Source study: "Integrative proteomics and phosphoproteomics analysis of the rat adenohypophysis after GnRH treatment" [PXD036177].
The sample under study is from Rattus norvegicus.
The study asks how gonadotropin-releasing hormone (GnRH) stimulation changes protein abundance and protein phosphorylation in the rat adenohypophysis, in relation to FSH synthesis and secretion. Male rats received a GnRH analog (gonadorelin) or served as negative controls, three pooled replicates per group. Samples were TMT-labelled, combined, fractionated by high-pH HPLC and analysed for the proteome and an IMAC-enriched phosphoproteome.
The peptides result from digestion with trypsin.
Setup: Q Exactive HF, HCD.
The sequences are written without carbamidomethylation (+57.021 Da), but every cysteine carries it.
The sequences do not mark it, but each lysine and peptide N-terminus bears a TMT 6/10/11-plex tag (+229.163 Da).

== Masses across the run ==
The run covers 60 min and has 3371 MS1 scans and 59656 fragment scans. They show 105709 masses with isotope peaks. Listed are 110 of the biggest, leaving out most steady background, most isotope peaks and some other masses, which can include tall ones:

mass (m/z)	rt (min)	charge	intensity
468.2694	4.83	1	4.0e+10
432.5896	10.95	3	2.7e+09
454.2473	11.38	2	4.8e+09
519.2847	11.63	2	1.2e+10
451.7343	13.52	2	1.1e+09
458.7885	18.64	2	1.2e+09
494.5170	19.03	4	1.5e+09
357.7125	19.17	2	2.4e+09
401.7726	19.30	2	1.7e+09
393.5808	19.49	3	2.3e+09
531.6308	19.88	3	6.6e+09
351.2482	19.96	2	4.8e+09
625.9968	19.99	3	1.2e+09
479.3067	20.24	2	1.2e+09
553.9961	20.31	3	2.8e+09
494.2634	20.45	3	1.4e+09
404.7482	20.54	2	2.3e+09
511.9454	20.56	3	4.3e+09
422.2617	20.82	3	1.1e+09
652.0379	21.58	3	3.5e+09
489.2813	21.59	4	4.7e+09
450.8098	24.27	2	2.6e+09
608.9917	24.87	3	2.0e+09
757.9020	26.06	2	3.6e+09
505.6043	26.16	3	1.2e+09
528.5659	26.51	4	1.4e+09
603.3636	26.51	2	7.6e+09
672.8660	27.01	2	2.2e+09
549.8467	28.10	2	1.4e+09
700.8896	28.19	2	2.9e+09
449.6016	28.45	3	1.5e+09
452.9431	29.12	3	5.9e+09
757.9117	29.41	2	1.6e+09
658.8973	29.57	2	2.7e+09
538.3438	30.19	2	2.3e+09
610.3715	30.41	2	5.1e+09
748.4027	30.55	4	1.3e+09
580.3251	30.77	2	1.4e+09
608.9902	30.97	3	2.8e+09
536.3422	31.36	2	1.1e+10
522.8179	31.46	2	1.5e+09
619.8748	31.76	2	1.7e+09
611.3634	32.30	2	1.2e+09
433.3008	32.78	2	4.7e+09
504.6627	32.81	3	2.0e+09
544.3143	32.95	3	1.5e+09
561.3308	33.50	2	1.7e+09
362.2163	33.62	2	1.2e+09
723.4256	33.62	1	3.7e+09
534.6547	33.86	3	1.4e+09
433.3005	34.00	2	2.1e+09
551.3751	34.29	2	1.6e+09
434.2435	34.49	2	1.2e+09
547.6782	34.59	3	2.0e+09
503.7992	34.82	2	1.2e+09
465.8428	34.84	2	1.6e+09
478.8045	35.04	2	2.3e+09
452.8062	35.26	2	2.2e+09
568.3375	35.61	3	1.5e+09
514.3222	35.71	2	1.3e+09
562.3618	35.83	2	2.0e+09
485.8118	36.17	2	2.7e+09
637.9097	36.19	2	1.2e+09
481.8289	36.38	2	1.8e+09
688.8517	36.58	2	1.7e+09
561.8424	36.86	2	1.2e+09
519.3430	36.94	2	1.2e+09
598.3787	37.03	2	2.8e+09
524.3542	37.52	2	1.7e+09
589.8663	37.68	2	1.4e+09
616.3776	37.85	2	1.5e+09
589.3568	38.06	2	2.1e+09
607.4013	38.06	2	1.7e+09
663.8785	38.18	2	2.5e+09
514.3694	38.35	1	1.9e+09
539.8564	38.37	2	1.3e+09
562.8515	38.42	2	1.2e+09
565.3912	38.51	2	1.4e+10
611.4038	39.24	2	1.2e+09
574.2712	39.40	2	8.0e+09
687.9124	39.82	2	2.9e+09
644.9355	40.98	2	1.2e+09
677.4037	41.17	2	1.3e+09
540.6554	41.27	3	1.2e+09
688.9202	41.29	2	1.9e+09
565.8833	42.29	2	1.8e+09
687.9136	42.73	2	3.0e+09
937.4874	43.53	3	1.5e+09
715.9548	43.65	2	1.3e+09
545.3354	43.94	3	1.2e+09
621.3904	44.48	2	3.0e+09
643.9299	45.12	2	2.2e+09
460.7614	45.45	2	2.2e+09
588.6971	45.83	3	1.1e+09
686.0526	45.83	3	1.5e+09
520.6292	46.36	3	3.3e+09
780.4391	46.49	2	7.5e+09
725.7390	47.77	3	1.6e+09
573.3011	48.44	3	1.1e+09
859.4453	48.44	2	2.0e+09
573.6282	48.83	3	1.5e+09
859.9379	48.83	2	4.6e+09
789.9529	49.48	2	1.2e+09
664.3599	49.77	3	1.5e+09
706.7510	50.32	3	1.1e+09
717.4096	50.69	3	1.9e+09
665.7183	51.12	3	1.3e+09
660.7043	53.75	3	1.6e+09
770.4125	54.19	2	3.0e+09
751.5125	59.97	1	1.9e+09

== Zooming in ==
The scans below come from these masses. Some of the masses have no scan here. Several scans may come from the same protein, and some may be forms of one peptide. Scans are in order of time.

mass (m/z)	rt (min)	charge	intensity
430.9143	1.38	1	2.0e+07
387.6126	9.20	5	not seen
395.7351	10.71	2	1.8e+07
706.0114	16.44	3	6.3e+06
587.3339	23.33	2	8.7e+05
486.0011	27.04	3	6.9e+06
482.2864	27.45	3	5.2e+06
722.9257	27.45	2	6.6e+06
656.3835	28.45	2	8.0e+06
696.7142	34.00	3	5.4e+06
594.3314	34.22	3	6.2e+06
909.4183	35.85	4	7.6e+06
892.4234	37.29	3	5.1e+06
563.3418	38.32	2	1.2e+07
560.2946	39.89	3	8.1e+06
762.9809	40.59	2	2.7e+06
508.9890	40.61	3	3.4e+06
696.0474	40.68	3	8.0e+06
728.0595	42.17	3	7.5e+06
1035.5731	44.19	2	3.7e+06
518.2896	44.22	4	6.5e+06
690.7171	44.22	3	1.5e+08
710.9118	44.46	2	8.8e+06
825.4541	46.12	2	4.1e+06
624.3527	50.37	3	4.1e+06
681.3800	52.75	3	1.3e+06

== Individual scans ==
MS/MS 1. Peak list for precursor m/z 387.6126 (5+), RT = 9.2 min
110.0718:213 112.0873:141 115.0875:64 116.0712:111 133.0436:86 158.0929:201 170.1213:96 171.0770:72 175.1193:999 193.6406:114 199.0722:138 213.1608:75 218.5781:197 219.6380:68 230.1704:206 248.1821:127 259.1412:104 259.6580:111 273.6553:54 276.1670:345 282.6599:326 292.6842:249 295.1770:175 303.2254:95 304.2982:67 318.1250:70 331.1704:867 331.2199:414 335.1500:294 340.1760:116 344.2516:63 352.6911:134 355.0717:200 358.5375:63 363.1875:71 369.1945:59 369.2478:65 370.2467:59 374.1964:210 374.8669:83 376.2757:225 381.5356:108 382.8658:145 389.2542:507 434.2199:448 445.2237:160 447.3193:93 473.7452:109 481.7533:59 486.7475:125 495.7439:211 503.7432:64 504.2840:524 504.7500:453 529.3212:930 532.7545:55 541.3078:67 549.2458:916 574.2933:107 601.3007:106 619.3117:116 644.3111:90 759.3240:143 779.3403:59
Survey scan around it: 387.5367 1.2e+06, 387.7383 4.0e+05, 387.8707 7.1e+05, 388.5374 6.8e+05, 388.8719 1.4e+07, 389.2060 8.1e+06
Likeliest peptide: no peptide assigned

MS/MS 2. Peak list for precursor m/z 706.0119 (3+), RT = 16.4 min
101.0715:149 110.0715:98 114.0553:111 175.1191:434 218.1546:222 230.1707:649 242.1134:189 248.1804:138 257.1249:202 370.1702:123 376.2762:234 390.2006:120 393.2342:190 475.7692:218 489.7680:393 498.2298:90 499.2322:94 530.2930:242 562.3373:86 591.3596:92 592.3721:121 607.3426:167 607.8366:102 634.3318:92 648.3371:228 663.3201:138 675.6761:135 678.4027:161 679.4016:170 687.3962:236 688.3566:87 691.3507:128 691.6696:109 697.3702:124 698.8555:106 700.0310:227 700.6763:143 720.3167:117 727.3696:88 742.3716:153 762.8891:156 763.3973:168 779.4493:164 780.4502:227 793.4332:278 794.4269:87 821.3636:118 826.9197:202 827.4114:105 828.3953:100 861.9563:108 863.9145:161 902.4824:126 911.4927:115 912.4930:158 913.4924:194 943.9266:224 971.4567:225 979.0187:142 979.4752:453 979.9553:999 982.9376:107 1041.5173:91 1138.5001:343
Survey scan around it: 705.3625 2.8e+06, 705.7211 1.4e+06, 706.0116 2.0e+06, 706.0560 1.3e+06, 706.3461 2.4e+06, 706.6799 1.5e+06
Likeliest peptide: CACKPGYTGAQCER - 99%
Source protein: Laminin subunit alpha 3 (Lama3, A0A1B0GWM3)
Labelled peaks: 101.07 Q immonium; 175.12 y1; 230.17 intact tag; 257.12 internal-GAQ; 390.20 b1; 489.77 b4++; 648.34 b7++; 698.86 b8++; 720.32 y6; 727.37 b9++; 762.89 b10++; 763.40 b10++ iso1; 821.36 y7; 826.92 b11++; 828.40 y12++; 863.91 y13++; 971.46 b13++; 1138.50 y10

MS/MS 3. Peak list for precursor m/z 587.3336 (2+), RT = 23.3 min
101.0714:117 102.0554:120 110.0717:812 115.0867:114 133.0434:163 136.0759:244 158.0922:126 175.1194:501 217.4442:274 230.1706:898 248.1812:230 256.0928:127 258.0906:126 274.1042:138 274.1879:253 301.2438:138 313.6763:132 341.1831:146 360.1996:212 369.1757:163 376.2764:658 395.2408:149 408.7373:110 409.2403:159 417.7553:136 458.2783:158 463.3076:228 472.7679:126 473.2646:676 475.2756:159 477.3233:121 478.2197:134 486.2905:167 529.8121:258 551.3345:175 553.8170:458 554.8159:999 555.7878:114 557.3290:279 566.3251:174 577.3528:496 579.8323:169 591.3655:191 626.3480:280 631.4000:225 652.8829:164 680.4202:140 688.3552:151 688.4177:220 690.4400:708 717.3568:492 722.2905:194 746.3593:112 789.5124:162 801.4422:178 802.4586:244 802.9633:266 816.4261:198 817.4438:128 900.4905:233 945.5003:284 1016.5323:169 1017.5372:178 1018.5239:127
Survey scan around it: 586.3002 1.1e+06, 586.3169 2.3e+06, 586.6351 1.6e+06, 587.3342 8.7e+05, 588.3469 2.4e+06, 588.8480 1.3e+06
Likeliest peptide: not identified

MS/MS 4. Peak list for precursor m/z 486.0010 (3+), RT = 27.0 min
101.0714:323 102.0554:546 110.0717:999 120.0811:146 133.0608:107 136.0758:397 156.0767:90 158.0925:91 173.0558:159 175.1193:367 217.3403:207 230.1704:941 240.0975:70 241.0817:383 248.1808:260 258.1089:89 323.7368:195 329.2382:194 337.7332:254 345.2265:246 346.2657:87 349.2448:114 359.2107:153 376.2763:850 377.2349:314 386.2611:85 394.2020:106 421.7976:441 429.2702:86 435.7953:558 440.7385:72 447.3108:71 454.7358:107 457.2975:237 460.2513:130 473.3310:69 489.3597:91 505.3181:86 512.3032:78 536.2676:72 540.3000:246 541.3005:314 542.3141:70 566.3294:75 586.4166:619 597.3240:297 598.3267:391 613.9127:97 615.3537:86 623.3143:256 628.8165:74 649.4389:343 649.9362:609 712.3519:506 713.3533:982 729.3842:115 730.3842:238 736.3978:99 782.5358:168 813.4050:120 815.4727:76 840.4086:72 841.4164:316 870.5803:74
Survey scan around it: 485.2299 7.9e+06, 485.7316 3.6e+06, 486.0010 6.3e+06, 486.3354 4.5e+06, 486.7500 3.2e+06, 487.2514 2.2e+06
Likeliest peptide: SKPVPLK - 60%
Labelled peaks: 230.17 intact tag; 337.73 b2++; 376.28 y1; 386.26 b3++; 435.80 b4++; 489.36 y2; 586.42 y3; 782.54 y5; 870.58 b4

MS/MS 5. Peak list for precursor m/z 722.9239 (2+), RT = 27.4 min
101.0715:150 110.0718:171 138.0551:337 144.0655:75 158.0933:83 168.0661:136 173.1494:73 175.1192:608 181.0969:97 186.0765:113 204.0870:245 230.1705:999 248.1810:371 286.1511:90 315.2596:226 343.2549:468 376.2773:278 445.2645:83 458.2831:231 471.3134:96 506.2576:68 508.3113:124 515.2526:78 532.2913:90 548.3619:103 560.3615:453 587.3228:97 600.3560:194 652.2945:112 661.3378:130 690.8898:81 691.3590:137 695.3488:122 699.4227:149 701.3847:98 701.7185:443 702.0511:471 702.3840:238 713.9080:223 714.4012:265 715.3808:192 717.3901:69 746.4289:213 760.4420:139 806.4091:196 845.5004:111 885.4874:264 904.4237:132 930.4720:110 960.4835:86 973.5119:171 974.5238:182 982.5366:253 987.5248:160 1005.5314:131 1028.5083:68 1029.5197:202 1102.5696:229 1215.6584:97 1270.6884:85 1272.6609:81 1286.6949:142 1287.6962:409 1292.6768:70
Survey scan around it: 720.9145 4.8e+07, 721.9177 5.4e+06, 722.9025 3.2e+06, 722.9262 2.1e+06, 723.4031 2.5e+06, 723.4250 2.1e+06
Likeliest peptide: IQEVGEPSK - 99%
Source protein: Translocation protein SEC62 (Sec62, Q7TP42)
Labelled peaks: 101.07 Q immonium; 230.17 intact tag; 315.26 a1; 343.25 b1; 376.28 y1; 471.31 b2; 560.36 y3; 600.36 b3; 699.42 b4; 713.91 prec-H2O++; 714.40 prec-NH3++; 746.43 y5; 845.50 y6; 885.49 b6; 974.52 y7; 982.54 b7

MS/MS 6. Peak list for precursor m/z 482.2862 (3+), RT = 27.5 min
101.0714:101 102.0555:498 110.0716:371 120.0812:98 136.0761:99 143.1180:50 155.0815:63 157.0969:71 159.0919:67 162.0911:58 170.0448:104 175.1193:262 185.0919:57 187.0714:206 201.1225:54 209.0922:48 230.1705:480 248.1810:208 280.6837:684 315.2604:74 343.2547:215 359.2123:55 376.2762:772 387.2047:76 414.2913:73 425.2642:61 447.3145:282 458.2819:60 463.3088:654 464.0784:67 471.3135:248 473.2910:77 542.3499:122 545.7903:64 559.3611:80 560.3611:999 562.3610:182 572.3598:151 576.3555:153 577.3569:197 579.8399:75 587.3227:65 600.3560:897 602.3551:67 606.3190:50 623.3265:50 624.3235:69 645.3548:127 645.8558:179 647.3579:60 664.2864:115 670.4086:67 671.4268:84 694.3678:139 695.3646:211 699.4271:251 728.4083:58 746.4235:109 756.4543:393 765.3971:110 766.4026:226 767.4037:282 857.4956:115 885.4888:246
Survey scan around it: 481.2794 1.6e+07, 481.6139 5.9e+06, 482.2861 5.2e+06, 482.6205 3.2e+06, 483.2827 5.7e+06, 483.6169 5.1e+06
The same neutral mass as scan 5, in a different charge state and at about the same time. Recurring here: that scan's b1, b2, b3, b4, b6, y1, y3 and y5.
Likeliest peptide: IQEVGEPSK - 99%
Source protein: Translocation protein SEC62 (Sec62, Q7TP42)
Labelled peaks: 101.07 Q immonium; 102.06 E immonium; 157.10 internal-VG; 185.09 internal-PS; 187.07 internal-GE; 230.17 intact tag; 280.68 y3++; 315.26 a1; 343.25 b1; 376.28 y1; 463.31 y2; 471.31 b2; 542.35 y3-H2O; 560.36 y3; 572.36 a3; 600.36 b3; 671.43 a4; 699.43 b4; 728.41 y5-H2O; 746.42 y5; 857.50 a6; 885.49 b6

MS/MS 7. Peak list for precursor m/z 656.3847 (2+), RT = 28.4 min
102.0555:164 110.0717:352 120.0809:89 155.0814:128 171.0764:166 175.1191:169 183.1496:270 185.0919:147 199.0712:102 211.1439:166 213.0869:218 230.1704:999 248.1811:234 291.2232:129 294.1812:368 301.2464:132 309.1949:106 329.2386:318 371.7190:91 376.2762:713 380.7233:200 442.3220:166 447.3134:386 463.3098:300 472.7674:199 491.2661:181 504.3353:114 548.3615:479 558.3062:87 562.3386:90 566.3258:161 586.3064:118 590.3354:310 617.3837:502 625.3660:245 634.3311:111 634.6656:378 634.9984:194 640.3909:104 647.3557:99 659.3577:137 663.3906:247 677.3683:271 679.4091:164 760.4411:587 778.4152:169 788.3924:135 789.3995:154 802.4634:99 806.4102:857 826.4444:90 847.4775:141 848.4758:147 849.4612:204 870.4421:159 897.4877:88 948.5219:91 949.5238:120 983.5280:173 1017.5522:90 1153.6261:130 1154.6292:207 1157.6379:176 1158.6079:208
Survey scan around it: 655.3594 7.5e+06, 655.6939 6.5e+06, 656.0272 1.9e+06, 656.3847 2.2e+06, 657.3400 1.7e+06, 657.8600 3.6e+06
Likeliest peptide: VIYEDSK - 98%
Source protein: RCG36607 (rCG_36607, A6JSE0)
Labelled peaks: 102.06 E immonium; 230.17 intact tag; 301.25 a1; 329.24 b1; 376.28 y1; 442.32 b2; 463.31 y2; 849.46 b5; 870.44 y5; 983.53 y6
Looks chimeric with: SSSVSEPLTSPDTAK (3+, m/z 655.36): 447.31 y2; 491.27 b3; 548.36 y3; 590.34 b4; 663.39 y4; 677.37 b5; 760.44 y5; 806.41 b6; 847.48 y6; 948.52 y7

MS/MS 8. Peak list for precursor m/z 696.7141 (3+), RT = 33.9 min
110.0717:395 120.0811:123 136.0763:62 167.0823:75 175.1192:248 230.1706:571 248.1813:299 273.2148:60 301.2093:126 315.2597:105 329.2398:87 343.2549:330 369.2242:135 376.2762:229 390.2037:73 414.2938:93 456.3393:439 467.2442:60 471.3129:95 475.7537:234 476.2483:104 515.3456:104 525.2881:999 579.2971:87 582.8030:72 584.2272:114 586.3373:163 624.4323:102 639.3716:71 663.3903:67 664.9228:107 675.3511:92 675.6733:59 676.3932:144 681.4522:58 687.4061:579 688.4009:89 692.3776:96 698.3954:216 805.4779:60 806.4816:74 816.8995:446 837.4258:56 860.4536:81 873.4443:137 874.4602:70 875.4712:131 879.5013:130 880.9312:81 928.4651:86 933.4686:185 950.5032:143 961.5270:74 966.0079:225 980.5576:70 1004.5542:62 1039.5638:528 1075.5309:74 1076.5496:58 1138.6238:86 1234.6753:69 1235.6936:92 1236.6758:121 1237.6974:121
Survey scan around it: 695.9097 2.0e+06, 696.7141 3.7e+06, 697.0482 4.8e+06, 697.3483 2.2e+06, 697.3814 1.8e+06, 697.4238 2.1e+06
Likeliest peptide: LLPAGGGEDVPCPARPPR - 99%
Source protein: Choline/ethanolamine transporter FLVCR1 (Flvcr1, M0RB11)
Labelled peaks: 175.12 y1; 230.17 intact tag; 315.26 a1; 343.25 b1; 369.22 y3; 456.34 b2; 467.24 y8-NH3++; 475.75 y8++; 525.29 y9++; 582.80 y10++; 624.43 b4; 676.39 y6-NH3; 681.45 b5; 816.90 y16++; 860.45 b15++; 873.44 y17++; 933.47 y8-NH3; 950.50 y8; 1039.56 b9; 1138.62 b10; 1235.69 b11
Looks chimeric with: YVYDSAFHPDTGEK (3+, m/z 696.36): 376.28 y1; 663.39 y4; 875.47 y6; 928.47 b6; 1075.53 b7

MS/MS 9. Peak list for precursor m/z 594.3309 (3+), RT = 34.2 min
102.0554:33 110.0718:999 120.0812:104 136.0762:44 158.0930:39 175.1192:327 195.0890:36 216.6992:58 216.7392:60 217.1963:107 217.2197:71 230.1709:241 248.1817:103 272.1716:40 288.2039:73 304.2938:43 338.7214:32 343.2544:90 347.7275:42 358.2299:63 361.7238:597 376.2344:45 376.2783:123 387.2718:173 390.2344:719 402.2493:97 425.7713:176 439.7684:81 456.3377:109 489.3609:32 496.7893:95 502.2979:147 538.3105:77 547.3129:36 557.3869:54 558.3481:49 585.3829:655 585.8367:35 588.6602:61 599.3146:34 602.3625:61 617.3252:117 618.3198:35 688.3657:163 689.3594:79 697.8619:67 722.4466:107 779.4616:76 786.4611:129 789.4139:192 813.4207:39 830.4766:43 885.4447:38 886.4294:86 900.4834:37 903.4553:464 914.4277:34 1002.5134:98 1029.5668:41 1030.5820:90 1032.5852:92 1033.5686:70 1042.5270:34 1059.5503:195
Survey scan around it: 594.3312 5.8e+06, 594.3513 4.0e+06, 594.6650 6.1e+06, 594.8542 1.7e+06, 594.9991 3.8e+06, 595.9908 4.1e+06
Likeliest peptide: LIEHGVNTADDLVR - 99%
Source protein: Cytokine receptor-like factor 3 (Crlf3, A0A8I6AEZ7)
Labelled peaks: 102.06 E immonium; 110.07 H immonium; 158.09 y1-NH3; 175.12 y1; 195.09 internal-HG; 230.17 intact tag; 343.25 b1; 361.72 b4++; 387.27 y3; 390.23 b5++; 439.77 b6++; 456.34 b2; 496.79 b7++; 502.30 y4; 538.31 b8-H2O++; 547.31 b8++; 557.39 a3; 585.38 b3; 588.66 prec-NH3+++; 599.31 y5-H2O; 617.33 y5; 688.37 y6; 697.86 b11++; 722.45 b4; 779.46 b5; 789.41 y7; 885.44 y8-H2O; 886.43 y8-NH3; 903.46 y8; 1002.51 y9; 1042.53 y10-NH3; 1059.55 y10

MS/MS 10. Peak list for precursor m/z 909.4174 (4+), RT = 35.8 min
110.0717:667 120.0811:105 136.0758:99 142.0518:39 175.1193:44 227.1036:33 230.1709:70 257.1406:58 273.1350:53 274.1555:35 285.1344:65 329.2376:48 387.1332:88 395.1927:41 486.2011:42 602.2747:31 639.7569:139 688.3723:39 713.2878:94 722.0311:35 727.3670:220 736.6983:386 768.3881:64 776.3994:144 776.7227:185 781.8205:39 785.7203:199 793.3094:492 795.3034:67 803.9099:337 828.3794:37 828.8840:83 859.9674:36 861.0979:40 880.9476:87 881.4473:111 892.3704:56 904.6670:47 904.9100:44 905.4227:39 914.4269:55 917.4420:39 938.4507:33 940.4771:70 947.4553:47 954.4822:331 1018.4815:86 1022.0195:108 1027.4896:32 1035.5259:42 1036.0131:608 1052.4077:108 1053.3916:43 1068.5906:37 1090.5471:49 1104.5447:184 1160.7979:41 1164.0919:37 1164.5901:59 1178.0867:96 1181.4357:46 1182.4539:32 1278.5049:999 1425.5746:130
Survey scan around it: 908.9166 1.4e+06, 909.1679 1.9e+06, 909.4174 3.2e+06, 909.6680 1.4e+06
Likeliest peptide: VTGQQCDKCAPGFYHFPECVPCSCNR at M+2 - 99%
Source protein: Laminin subunit alpha 3 (Lama3, A0A1B0GWM3)
Labelled peaks: 110.07 H immonium; 120.08 F immonium; 136.08 Y immonium; 175.12 y1; 227.10 internal-PE; 230.17 intact tag; 257.14 internal-HF-CO; 285.13 internal-HF; 329.24 b1; 387.13 internal-PEC; 486.20 internal-PECV; 602.27 internal-PGFYH; 639.76 y10++; 688.37 b8++; 713.29 y11++; 736.70 b15+++; 768.39 b9++; 781.82 y12++; 785.72 b16+++; 793.31 y6; 803.91 b10++; 880.95 b12++; 881.45 b12++ iso1; 892.37 y7; 904.67 prec-NH3++++; 904.91 prec-NH3++++ iso1; 914.43 b19+++; 947.46 b20+++; 954.48 b13++; 1018.48 b7; 1027.49 b14-NH3++; 1036.01 b14++; 1052.41 y8; 1104.54 b15++; 1178.09 b16++; 1278.50 y10; 1425.57 y11

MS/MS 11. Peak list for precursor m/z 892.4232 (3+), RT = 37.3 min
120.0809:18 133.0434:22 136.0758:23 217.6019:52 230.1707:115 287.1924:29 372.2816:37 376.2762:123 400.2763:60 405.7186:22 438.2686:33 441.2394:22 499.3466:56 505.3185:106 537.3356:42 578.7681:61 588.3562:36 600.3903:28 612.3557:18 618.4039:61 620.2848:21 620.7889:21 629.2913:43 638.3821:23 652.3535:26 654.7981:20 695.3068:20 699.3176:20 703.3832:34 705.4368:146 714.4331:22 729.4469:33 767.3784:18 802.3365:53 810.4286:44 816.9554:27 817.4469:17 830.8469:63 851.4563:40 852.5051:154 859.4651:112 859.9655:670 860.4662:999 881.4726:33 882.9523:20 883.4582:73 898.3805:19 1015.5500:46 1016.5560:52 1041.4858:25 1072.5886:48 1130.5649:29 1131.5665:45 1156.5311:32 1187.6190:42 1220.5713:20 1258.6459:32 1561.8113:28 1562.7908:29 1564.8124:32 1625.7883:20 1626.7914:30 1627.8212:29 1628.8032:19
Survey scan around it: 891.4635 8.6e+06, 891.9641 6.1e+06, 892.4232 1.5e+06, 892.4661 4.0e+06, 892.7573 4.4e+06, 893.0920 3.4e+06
Likeliest peptide: AHVTGDACDTCADGYFSLEK - 99%
Source protein: Laminin subunit alpha 3 (Lama3, A0A1B0GWM3)
Labelled peaks: 120.08 F immonium; 133.04 C(cam) immonium; 136.08 Y immonium; 230.17 intact tag; 376.28 y1; 405.72 b6++; 438.27 b2; 441.24 b7++; 505.32 y2; 537.34 b3; 578.77 b9++; 600.39 y3-H2O; 618.40 y3; 620.28 b10-H2O++; 620.79 b10-H2O++ iso1; 629.29 b10++; 638.38 b4; 705.44 y4; 802.34 b13++; 810.43 b6; 830.85 b14++; 852.51 y5; 881.47 b7; 1041.49 b8; 1072.59 y7; 1156.53 b9; 1187.62 y8; 1258.65 y9

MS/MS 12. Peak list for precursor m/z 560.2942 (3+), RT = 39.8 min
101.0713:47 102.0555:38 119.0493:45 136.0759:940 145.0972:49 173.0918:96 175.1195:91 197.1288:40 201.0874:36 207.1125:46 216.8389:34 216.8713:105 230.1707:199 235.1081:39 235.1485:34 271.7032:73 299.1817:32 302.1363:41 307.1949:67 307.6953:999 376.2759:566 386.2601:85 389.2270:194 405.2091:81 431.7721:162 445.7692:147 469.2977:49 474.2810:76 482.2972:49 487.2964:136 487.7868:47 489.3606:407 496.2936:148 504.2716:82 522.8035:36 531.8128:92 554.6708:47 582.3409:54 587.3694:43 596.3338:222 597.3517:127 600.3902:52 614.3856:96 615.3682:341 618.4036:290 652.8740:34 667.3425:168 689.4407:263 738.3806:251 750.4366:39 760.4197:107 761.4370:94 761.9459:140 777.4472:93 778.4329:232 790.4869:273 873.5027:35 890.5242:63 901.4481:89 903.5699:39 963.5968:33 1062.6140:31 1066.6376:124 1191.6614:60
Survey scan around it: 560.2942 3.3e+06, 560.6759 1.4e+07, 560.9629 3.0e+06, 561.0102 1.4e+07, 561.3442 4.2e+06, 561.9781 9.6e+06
Likeliest peptide: GVTQYYAYVTER - 99%
Source protein: Probable ATP-dependent RNA helicase DDX6 (Ddx6, D3ZD73)
Labelled peaks: 101.07 Q immonium; 102.06 E immonium; 136.08 Y immonium; 175.12 y1; 230.17 intact tag; 386.26 b2; 405.21 y3; 469.30 b3-H2O; 587.37 a4; 597.35 b4-H2O; 615.37 b4; 667.34 y5; 738.38 y6; 750.44 a5; 760.42 b5-H2O; 778.43 b5; 901.45 y7
Looks chimeric with: RLDYITAEIK (3+, m/z 560.68): 376.28 y1; 489.36 y2; 614.39 b3; 618.40 y3; 689.44 y4; 777.45 b4; 790.49 y5; 903.57 y6; 1062.61 b7; 1066.64 y7; 1191.66 b8

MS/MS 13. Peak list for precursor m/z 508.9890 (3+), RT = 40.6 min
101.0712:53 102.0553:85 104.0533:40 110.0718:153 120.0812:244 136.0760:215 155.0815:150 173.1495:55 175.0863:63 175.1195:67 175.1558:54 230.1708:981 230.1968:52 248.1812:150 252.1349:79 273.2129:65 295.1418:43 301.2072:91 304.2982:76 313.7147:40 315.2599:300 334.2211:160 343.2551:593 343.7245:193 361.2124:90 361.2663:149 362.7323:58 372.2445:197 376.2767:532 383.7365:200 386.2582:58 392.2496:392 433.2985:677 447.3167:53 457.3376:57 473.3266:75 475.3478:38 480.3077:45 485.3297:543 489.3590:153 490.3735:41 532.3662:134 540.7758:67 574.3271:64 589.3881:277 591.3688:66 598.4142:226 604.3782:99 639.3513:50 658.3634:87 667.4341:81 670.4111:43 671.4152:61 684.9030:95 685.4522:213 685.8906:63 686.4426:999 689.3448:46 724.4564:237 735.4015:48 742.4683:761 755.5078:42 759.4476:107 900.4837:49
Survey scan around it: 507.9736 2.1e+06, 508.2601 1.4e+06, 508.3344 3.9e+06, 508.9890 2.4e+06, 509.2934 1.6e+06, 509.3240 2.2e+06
Likeliest peptide: AALLSGPPGVGK - 99%
Source protein: Replication factor C subunit 1 (Rfc1, A6JDF1)
Labelled peaks: 155.08 internal-GP; 230.17 intact tag; 252.13 internal-GPP; 273.21 a1; 301.21 b1; 343.72 y5++; 372.24 b2; 376.28 y1; 383.74 y6-NH3++; 392.25 y6++; 433.30 y2; 457.34 a3; 485.33 b3; 532.37 y3; 589.39 y4; 598.41 b4; 667.43 b5-H2O; 685.45 b5; 686.44 y5; 724.46 b6-H2O; 742.47 b6

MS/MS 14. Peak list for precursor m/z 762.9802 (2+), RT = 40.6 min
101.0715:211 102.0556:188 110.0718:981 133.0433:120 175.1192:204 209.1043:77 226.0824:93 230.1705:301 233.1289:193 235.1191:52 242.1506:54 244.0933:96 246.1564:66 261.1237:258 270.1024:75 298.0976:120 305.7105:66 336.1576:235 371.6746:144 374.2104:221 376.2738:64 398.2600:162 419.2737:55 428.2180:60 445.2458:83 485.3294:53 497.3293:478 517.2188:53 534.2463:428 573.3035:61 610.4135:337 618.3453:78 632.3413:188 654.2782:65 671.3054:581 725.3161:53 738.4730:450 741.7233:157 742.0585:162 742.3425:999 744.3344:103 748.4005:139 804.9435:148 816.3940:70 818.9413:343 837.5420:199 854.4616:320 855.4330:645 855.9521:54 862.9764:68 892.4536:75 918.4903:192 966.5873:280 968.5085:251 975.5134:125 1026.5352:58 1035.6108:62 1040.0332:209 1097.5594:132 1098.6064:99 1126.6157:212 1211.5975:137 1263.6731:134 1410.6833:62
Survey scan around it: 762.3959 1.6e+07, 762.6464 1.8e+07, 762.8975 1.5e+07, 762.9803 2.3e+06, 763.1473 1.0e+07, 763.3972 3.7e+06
Likeliest peptide: AALLSGPPGVGK - 60%
Source protein: Replication factor C subunit 1 (Rfc1, A6JDF1), if the peptide is right
Labelled peaks: 230.17 intact tag; 376.27 y1; 485.33 b3

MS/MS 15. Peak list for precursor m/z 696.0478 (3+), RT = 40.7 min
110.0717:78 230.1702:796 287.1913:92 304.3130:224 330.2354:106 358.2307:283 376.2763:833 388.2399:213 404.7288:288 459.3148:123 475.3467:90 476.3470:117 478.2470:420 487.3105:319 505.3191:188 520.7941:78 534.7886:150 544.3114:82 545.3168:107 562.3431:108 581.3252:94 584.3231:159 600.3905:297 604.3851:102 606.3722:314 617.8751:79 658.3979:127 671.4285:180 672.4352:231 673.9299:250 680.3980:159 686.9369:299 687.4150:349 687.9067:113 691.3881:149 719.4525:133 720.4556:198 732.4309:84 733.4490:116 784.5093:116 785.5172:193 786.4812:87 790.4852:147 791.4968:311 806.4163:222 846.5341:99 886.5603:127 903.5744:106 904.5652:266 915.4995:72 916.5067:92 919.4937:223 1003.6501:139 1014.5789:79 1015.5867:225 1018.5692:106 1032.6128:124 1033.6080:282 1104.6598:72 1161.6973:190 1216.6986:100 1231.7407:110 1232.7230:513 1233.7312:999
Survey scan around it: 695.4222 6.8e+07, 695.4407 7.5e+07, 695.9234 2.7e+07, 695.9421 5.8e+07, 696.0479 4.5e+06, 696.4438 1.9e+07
Likeliest peptide: VDHVQM[+15.9949]IVLDEADK - 99%
Source protein: Probable ATP-dependent RNA helicase DDX6 (Ddx6, D3ZD73)
Labelled peaks: 110.07 H immonium; 230.17 intact tag; 376.28 y1; 404.73 b5++; 478.25 b6++; 534.79 b7++; 545.32 y3-NH3; 562.34 y3; 581.33 b3; 584.32 b8++; 680.40 b4; 691.39 y4; 806.42 y5; 919.49 y6; 1018.57 y7

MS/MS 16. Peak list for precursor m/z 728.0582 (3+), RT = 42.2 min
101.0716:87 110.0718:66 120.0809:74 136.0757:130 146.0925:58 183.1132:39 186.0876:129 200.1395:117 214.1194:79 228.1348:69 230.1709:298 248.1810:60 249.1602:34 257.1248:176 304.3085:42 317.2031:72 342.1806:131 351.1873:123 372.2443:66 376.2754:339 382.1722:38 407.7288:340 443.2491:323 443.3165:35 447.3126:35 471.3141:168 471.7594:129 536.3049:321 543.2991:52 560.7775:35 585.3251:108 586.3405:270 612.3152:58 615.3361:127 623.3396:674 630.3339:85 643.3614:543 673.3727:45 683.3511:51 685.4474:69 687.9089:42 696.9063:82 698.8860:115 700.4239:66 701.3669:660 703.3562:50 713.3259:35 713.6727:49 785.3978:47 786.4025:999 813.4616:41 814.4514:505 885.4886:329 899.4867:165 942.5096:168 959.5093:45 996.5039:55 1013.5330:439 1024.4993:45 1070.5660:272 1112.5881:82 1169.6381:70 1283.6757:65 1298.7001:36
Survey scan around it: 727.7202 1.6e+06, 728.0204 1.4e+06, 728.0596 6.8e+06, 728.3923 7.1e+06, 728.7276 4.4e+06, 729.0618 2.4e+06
Likeliest peptide: SPESALAGQVNIYSCK - 99%
Source protein: Laminin subunit alpha 3 (Lama3, A0A1B0GWM3)
Labelled peaks: 101.07 Q immonium; 136.08 Y immonium; 186.09 internal-GQ; 200.14 internal-QV-CO; 214.12 internal-VN; 228.13 internal-QV; 230.17 intact tag; 257.12 internal-AGQ; 317.20 b1; 376.28 y1; 536.30 y2; 543.30 b3; 612.32 b4-H2O; 623.34 y3; 630.33 b4; 673.37 a5; 683.35 b5-H2O; 701.37 b5; 786.40 y4; 814.45 b6; 885.49 b7; 899.49 y5; 942.51 b8; 996.50 y6-NH3; 1013.53 y6; 1070.57 b9; 1112.59 y7; 1169.64 b10; 1283.68 b11

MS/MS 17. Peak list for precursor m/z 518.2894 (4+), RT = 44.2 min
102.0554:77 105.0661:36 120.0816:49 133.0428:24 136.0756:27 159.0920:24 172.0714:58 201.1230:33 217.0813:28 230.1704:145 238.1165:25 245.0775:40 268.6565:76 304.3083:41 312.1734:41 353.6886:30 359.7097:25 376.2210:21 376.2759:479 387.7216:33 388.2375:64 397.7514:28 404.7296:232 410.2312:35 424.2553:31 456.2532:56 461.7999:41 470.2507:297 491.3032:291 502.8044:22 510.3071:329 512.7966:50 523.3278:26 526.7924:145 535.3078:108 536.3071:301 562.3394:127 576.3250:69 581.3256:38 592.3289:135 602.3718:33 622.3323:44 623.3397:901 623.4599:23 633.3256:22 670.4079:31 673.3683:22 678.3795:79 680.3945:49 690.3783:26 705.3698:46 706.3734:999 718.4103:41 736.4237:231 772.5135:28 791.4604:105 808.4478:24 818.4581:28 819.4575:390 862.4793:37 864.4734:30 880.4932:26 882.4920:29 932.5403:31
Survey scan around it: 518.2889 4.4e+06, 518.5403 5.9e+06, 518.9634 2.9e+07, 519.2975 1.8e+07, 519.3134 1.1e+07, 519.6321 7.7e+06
Compared with scan 15, the neutral mass is about 15.99 Da lighter. The peaks in common include that scan's b3, b4, b5++, y1 and y3. Shifted by that mass, divided by the ion's charge: scan 15's b6++ to 470.25, b7++ to 526.79, b8++ to 576.33.
Likeliest peptide: VDHVQMIVLDEADK - 99%
Source protein: Probable ATP-dependent RNA helicase DDX6 (Ddx6, D3ZD73)
Labelled peaks: 102.06 E immonium; 230.17 intact tag; 376.28 y1; 404.73 b5++; 470.25 b6++; 491.30 y2; 526.79 b7++; 562.34 y3; 576.33 b8++; 581.33 b3; 623.34 y9-NH3++; 673.37 y4-H2O; 680.39 b4; 690.38 b10++; 808.45 b5

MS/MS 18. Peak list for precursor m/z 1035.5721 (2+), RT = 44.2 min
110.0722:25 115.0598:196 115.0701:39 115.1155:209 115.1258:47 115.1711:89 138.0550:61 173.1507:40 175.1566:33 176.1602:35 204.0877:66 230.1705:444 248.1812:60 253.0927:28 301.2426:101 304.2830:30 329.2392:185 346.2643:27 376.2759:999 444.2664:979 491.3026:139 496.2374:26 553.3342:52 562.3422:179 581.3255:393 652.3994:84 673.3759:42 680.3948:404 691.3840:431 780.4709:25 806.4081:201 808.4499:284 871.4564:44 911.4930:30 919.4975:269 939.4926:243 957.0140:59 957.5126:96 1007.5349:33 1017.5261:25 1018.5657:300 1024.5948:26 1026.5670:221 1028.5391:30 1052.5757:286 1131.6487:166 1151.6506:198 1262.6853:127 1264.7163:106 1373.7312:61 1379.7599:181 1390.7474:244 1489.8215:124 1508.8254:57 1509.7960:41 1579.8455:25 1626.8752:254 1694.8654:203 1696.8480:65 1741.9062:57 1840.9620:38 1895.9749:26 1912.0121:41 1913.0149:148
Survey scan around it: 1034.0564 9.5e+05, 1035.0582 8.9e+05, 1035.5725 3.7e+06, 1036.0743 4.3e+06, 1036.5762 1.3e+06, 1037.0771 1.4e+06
The same neutral mass as scan 17, at another charge and at about the same time. Recurring here: that scan's b3, b4, b5, y1, y2 and y3.
Likeliest peptide: VDHVQMIVLDEADK - 99%
Source protein: Probable ATP-dependent RNA helicase DDX6 (Ddx6, D3ZD73)
Labelled peaks: 110.07 H immonium; 230.17 intact tag; 253.09 internal-DH; 301.24 a1; 329.24 b1; 376.28 y1; 444.27 b2; 491.30 y2; 496.24 internal-HVQM; 553.33 a3; 562.34 y3; 581.33 b3; 652.40 a4; 673.38 y4-H2O; 680.39 b4; 691.38 y4; 806.41 y5; 808.45 b5; 871.46 y13++; 911.49 a6; 919.50 y6; 939.49 b6; 1018.57 y7; 1026.57 prec-H2O++; 1052.58 b7; 1131.65 y8; 1151.65 b8; 1262.69 y9; 1264.72 b9; 1373.73 y10-NH3; 1379.76 b10; 1390.75 y10; 1489.82 y11; 1579.85 b12; 1626.88 y12; 1694.87 b13; 1741.91 y13

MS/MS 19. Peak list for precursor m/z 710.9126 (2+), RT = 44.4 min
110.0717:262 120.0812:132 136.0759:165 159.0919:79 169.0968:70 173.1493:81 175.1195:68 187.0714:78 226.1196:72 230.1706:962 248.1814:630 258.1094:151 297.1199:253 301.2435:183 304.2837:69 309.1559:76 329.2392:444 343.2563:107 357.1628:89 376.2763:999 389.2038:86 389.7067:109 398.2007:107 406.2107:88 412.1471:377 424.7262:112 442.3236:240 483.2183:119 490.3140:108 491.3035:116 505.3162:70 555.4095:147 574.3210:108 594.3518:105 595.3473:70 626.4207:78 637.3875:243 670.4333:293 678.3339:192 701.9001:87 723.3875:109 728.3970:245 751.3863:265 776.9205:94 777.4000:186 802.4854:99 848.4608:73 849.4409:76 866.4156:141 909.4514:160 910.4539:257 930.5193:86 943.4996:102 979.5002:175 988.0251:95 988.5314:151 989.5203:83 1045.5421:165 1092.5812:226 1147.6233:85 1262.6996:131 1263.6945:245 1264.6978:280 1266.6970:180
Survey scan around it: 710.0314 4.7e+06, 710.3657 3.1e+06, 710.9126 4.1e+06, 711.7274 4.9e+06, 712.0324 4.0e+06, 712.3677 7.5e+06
Likeliest peptide: VILDMEDK - 99%
Source protein: F-box/SPRY domain-containing protein 1 (Fbxo45, P0CH38)
Labelled peaks: 230.17 intact tag; 301.24 a1; 329.24 b1; 376.28 y1; 442.32 b2; 491.30 y2; 555.41 b3; 670.43 b4; 701.90 prec-H2O++; 751.39 y4; 866.42 y5; 930.52 b6; 979.50 y6; 1045.54 b7; 1092.58 y7

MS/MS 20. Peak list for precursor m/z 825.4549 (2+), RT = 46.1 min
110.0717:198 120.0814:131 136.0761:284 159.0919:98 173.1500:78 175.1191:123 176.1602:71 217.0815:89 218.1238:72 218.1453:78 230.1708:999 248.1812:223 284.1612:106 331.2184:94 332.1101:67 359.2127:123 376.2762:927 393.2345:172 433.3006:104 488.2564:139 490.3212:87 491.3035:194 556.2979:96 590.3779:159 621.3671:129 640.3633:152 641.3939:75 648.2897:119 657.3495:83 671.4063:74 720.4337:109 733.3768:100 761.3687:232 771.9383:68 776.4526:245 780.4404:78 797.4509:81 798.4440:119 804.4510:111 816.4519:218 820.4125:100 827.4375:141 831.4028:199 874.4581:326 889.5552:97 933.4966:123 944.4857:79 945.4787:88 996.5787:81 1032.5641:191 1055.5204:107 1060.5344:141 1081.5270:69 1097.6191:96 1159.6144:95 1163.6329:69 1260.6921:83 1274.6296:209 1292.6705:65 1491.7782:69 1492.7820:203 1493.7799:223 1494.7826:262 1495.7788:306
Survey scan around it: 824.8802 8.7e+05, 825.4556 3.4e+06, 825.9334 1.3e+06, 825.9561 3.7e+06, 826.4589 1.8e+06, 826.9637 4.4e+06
Likeliest peptide: EECLLWVDK - 99%
Source protein: Replication factor C subunit 1 (Rfc1, A6JDF1)
Labelled peaks: 159.09 W immonium; 230.17 intact tag; 331.22 a1; 359.21 b1; 376.28 y1; 488.26 b2; 491.30 y2; 590.38 y3; 648.29 b3; 733.38 a4; 761.37 b4; 776.45 y4; 816.45 prec-H2O++; 874.46 b5; 1060.53 b6; 1159.61 b7; 1274.63 b8

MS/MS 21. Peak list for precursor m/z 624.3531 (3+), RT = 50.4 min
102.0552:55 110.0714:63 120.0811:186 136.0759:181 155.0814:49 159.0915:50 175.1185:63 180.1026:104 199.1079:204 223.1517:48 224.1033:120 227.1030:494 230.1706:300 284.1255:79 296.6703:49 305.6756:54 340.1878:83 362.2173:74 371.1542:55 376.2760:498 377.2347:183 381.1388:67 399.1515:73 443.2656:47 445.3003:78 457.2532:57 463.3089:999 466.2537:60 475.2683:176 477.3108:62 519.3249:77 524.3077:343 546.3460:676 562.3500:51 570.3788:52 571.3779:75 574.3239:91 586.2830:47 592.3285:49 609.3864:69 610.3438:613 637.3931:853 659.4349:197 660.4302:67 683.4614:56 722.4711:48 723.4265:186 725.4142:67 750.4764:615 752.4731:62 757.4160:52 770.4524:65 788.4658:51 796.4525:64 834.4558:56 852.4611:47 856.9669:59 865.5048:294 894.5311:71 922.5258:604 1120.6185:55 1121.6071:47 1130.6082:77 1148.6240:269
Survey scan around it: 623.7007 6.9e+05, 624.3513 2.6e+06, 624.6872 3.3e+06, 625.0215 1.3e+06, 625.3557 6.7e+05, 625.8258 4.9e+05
Likeliest peptide: unknown

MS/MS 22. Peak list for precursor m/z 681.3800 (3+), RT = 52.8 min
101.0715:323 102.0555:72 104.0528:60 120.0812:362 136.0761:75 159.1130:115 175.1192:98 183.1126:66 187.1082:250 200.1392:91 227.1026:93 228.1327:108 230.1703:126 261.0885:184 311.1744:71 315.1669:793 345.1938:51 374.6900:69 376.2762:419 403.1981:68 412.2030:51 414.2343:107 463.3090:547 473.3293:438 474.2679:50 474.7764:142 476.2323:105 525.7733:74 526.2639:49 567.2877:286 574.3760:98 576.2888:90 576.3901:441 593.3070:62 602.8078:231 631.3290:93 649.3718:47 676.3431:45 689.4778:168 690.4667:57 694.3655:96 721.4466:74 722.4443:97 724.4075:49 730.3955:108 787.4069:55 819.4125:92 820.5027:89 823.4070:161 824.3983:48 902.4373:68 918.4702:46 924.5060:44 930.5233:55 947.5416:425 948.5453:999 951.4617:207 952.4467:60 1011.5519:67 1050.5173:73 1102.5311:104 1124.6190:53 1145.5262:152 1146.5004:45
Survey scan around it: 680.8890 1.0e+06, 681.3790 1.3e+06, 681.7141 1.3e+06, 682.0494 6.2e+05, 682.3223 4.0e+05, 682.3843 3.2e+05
Likeliest peptide: EELM[+15.9949]AVLSSLEGLHIR - 25%
Source protein: Laminin subunit alpha 3 (Lama3, A0A1B0GWM3), if the peptide is right
Labelled peaks: 102.06 E immonium; 104.05 M immonium; 175.12 y1; 230.17 intact tag; 724.41 y6; 819.41 b5; 918.47 b6; 1011.55 y9

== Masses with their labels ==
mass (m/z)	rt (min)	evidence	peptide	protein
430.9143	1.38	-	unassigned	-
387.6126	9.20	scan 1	unassigned	-
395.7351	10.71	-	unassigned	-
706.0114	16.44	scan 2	CACKPGYTGAQCER	Lama3
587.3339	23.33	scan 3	unassigned	-
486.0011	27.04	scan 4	SKPVPLK (uncertain)	-
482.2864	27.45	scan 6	IQEVGEPSK	Sec62
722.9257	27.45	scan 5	IQEVGEPSK	Sec62
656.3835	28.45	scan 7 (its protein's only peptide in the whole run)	VIYEDSK	RCG36607 (A6JSE0) (rests on one peptide)
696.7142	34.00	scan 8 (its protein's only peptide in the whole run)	LLPAGGGEDVPCPARPPR	Flvcr1 (rests on one peptide)
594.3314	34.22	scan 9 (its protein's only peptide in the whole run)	LIEHGVNTADDLVR	Crlf3 (rests on one peptide)
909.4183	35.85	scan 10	VTGQQCDKCAPGFYHFPECVPCSCNR at M+2	Lama3
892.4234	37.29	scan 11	AHVTGDACDTCADGYFSLEK	Lama3
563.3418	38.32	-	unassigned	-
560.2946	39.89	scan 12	GVTQYYAYVTER	Ddx6
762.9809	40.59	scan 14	AALLSGPPGVGK (uncertain)	Rfc1, if the peptide is right
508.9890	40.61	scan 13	AALLSGPPGVGK	Rfc1
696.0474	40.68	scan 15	VDHVQM[+15.9949]IVLDEADK	Ddx6
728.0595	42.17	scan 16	SPESALAGQVNIYSCK	Lama3
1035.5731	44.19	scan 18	VDHVQMIVLDEADK	Ddx6
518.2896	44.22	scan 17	VDHVQMIVLDEADK	Ddx6
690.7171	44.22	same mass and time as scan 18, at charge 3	VDHVQMIVLDEADK	Ddx6
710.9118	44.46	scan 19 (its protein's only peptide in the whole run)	VILDMEDK	Fbxo45 (rests on one peptide)
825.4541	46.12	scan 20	EECLLWVDK	Rfc1
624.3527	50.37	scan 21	unassigned	-
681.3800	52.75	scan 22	EELM[+15.9949]AVLSSLEGLHIR (only a guess)	Lama3, if the peptide is right

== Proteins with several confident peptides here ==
- Scans 2, 10, 11 and 16: 4 peptides of Laminin subunit alpha 3 (Lama3, A0A1B0GWM3). These scans cover residues 652-671, 977-992, 1383-1408 and 1754-1767 of its 3333 residues. Scan 22 may belong here too.
- Scans 12, 15, 17 and 18: 2 peptides of Probable ATP-dependent RNA helicase DDX6 (Ddx6, D3ZD73). These scans cover residues 237-250 and 308-319 of its 483 residues.
- Scans 13 and 20: 2 peptides of Replication factor C subunit 1 (Rfc1, A6JDF1). These scans cover residues 564-572 and 629-640 of its 1131 residues. Scan 14 may belong here too.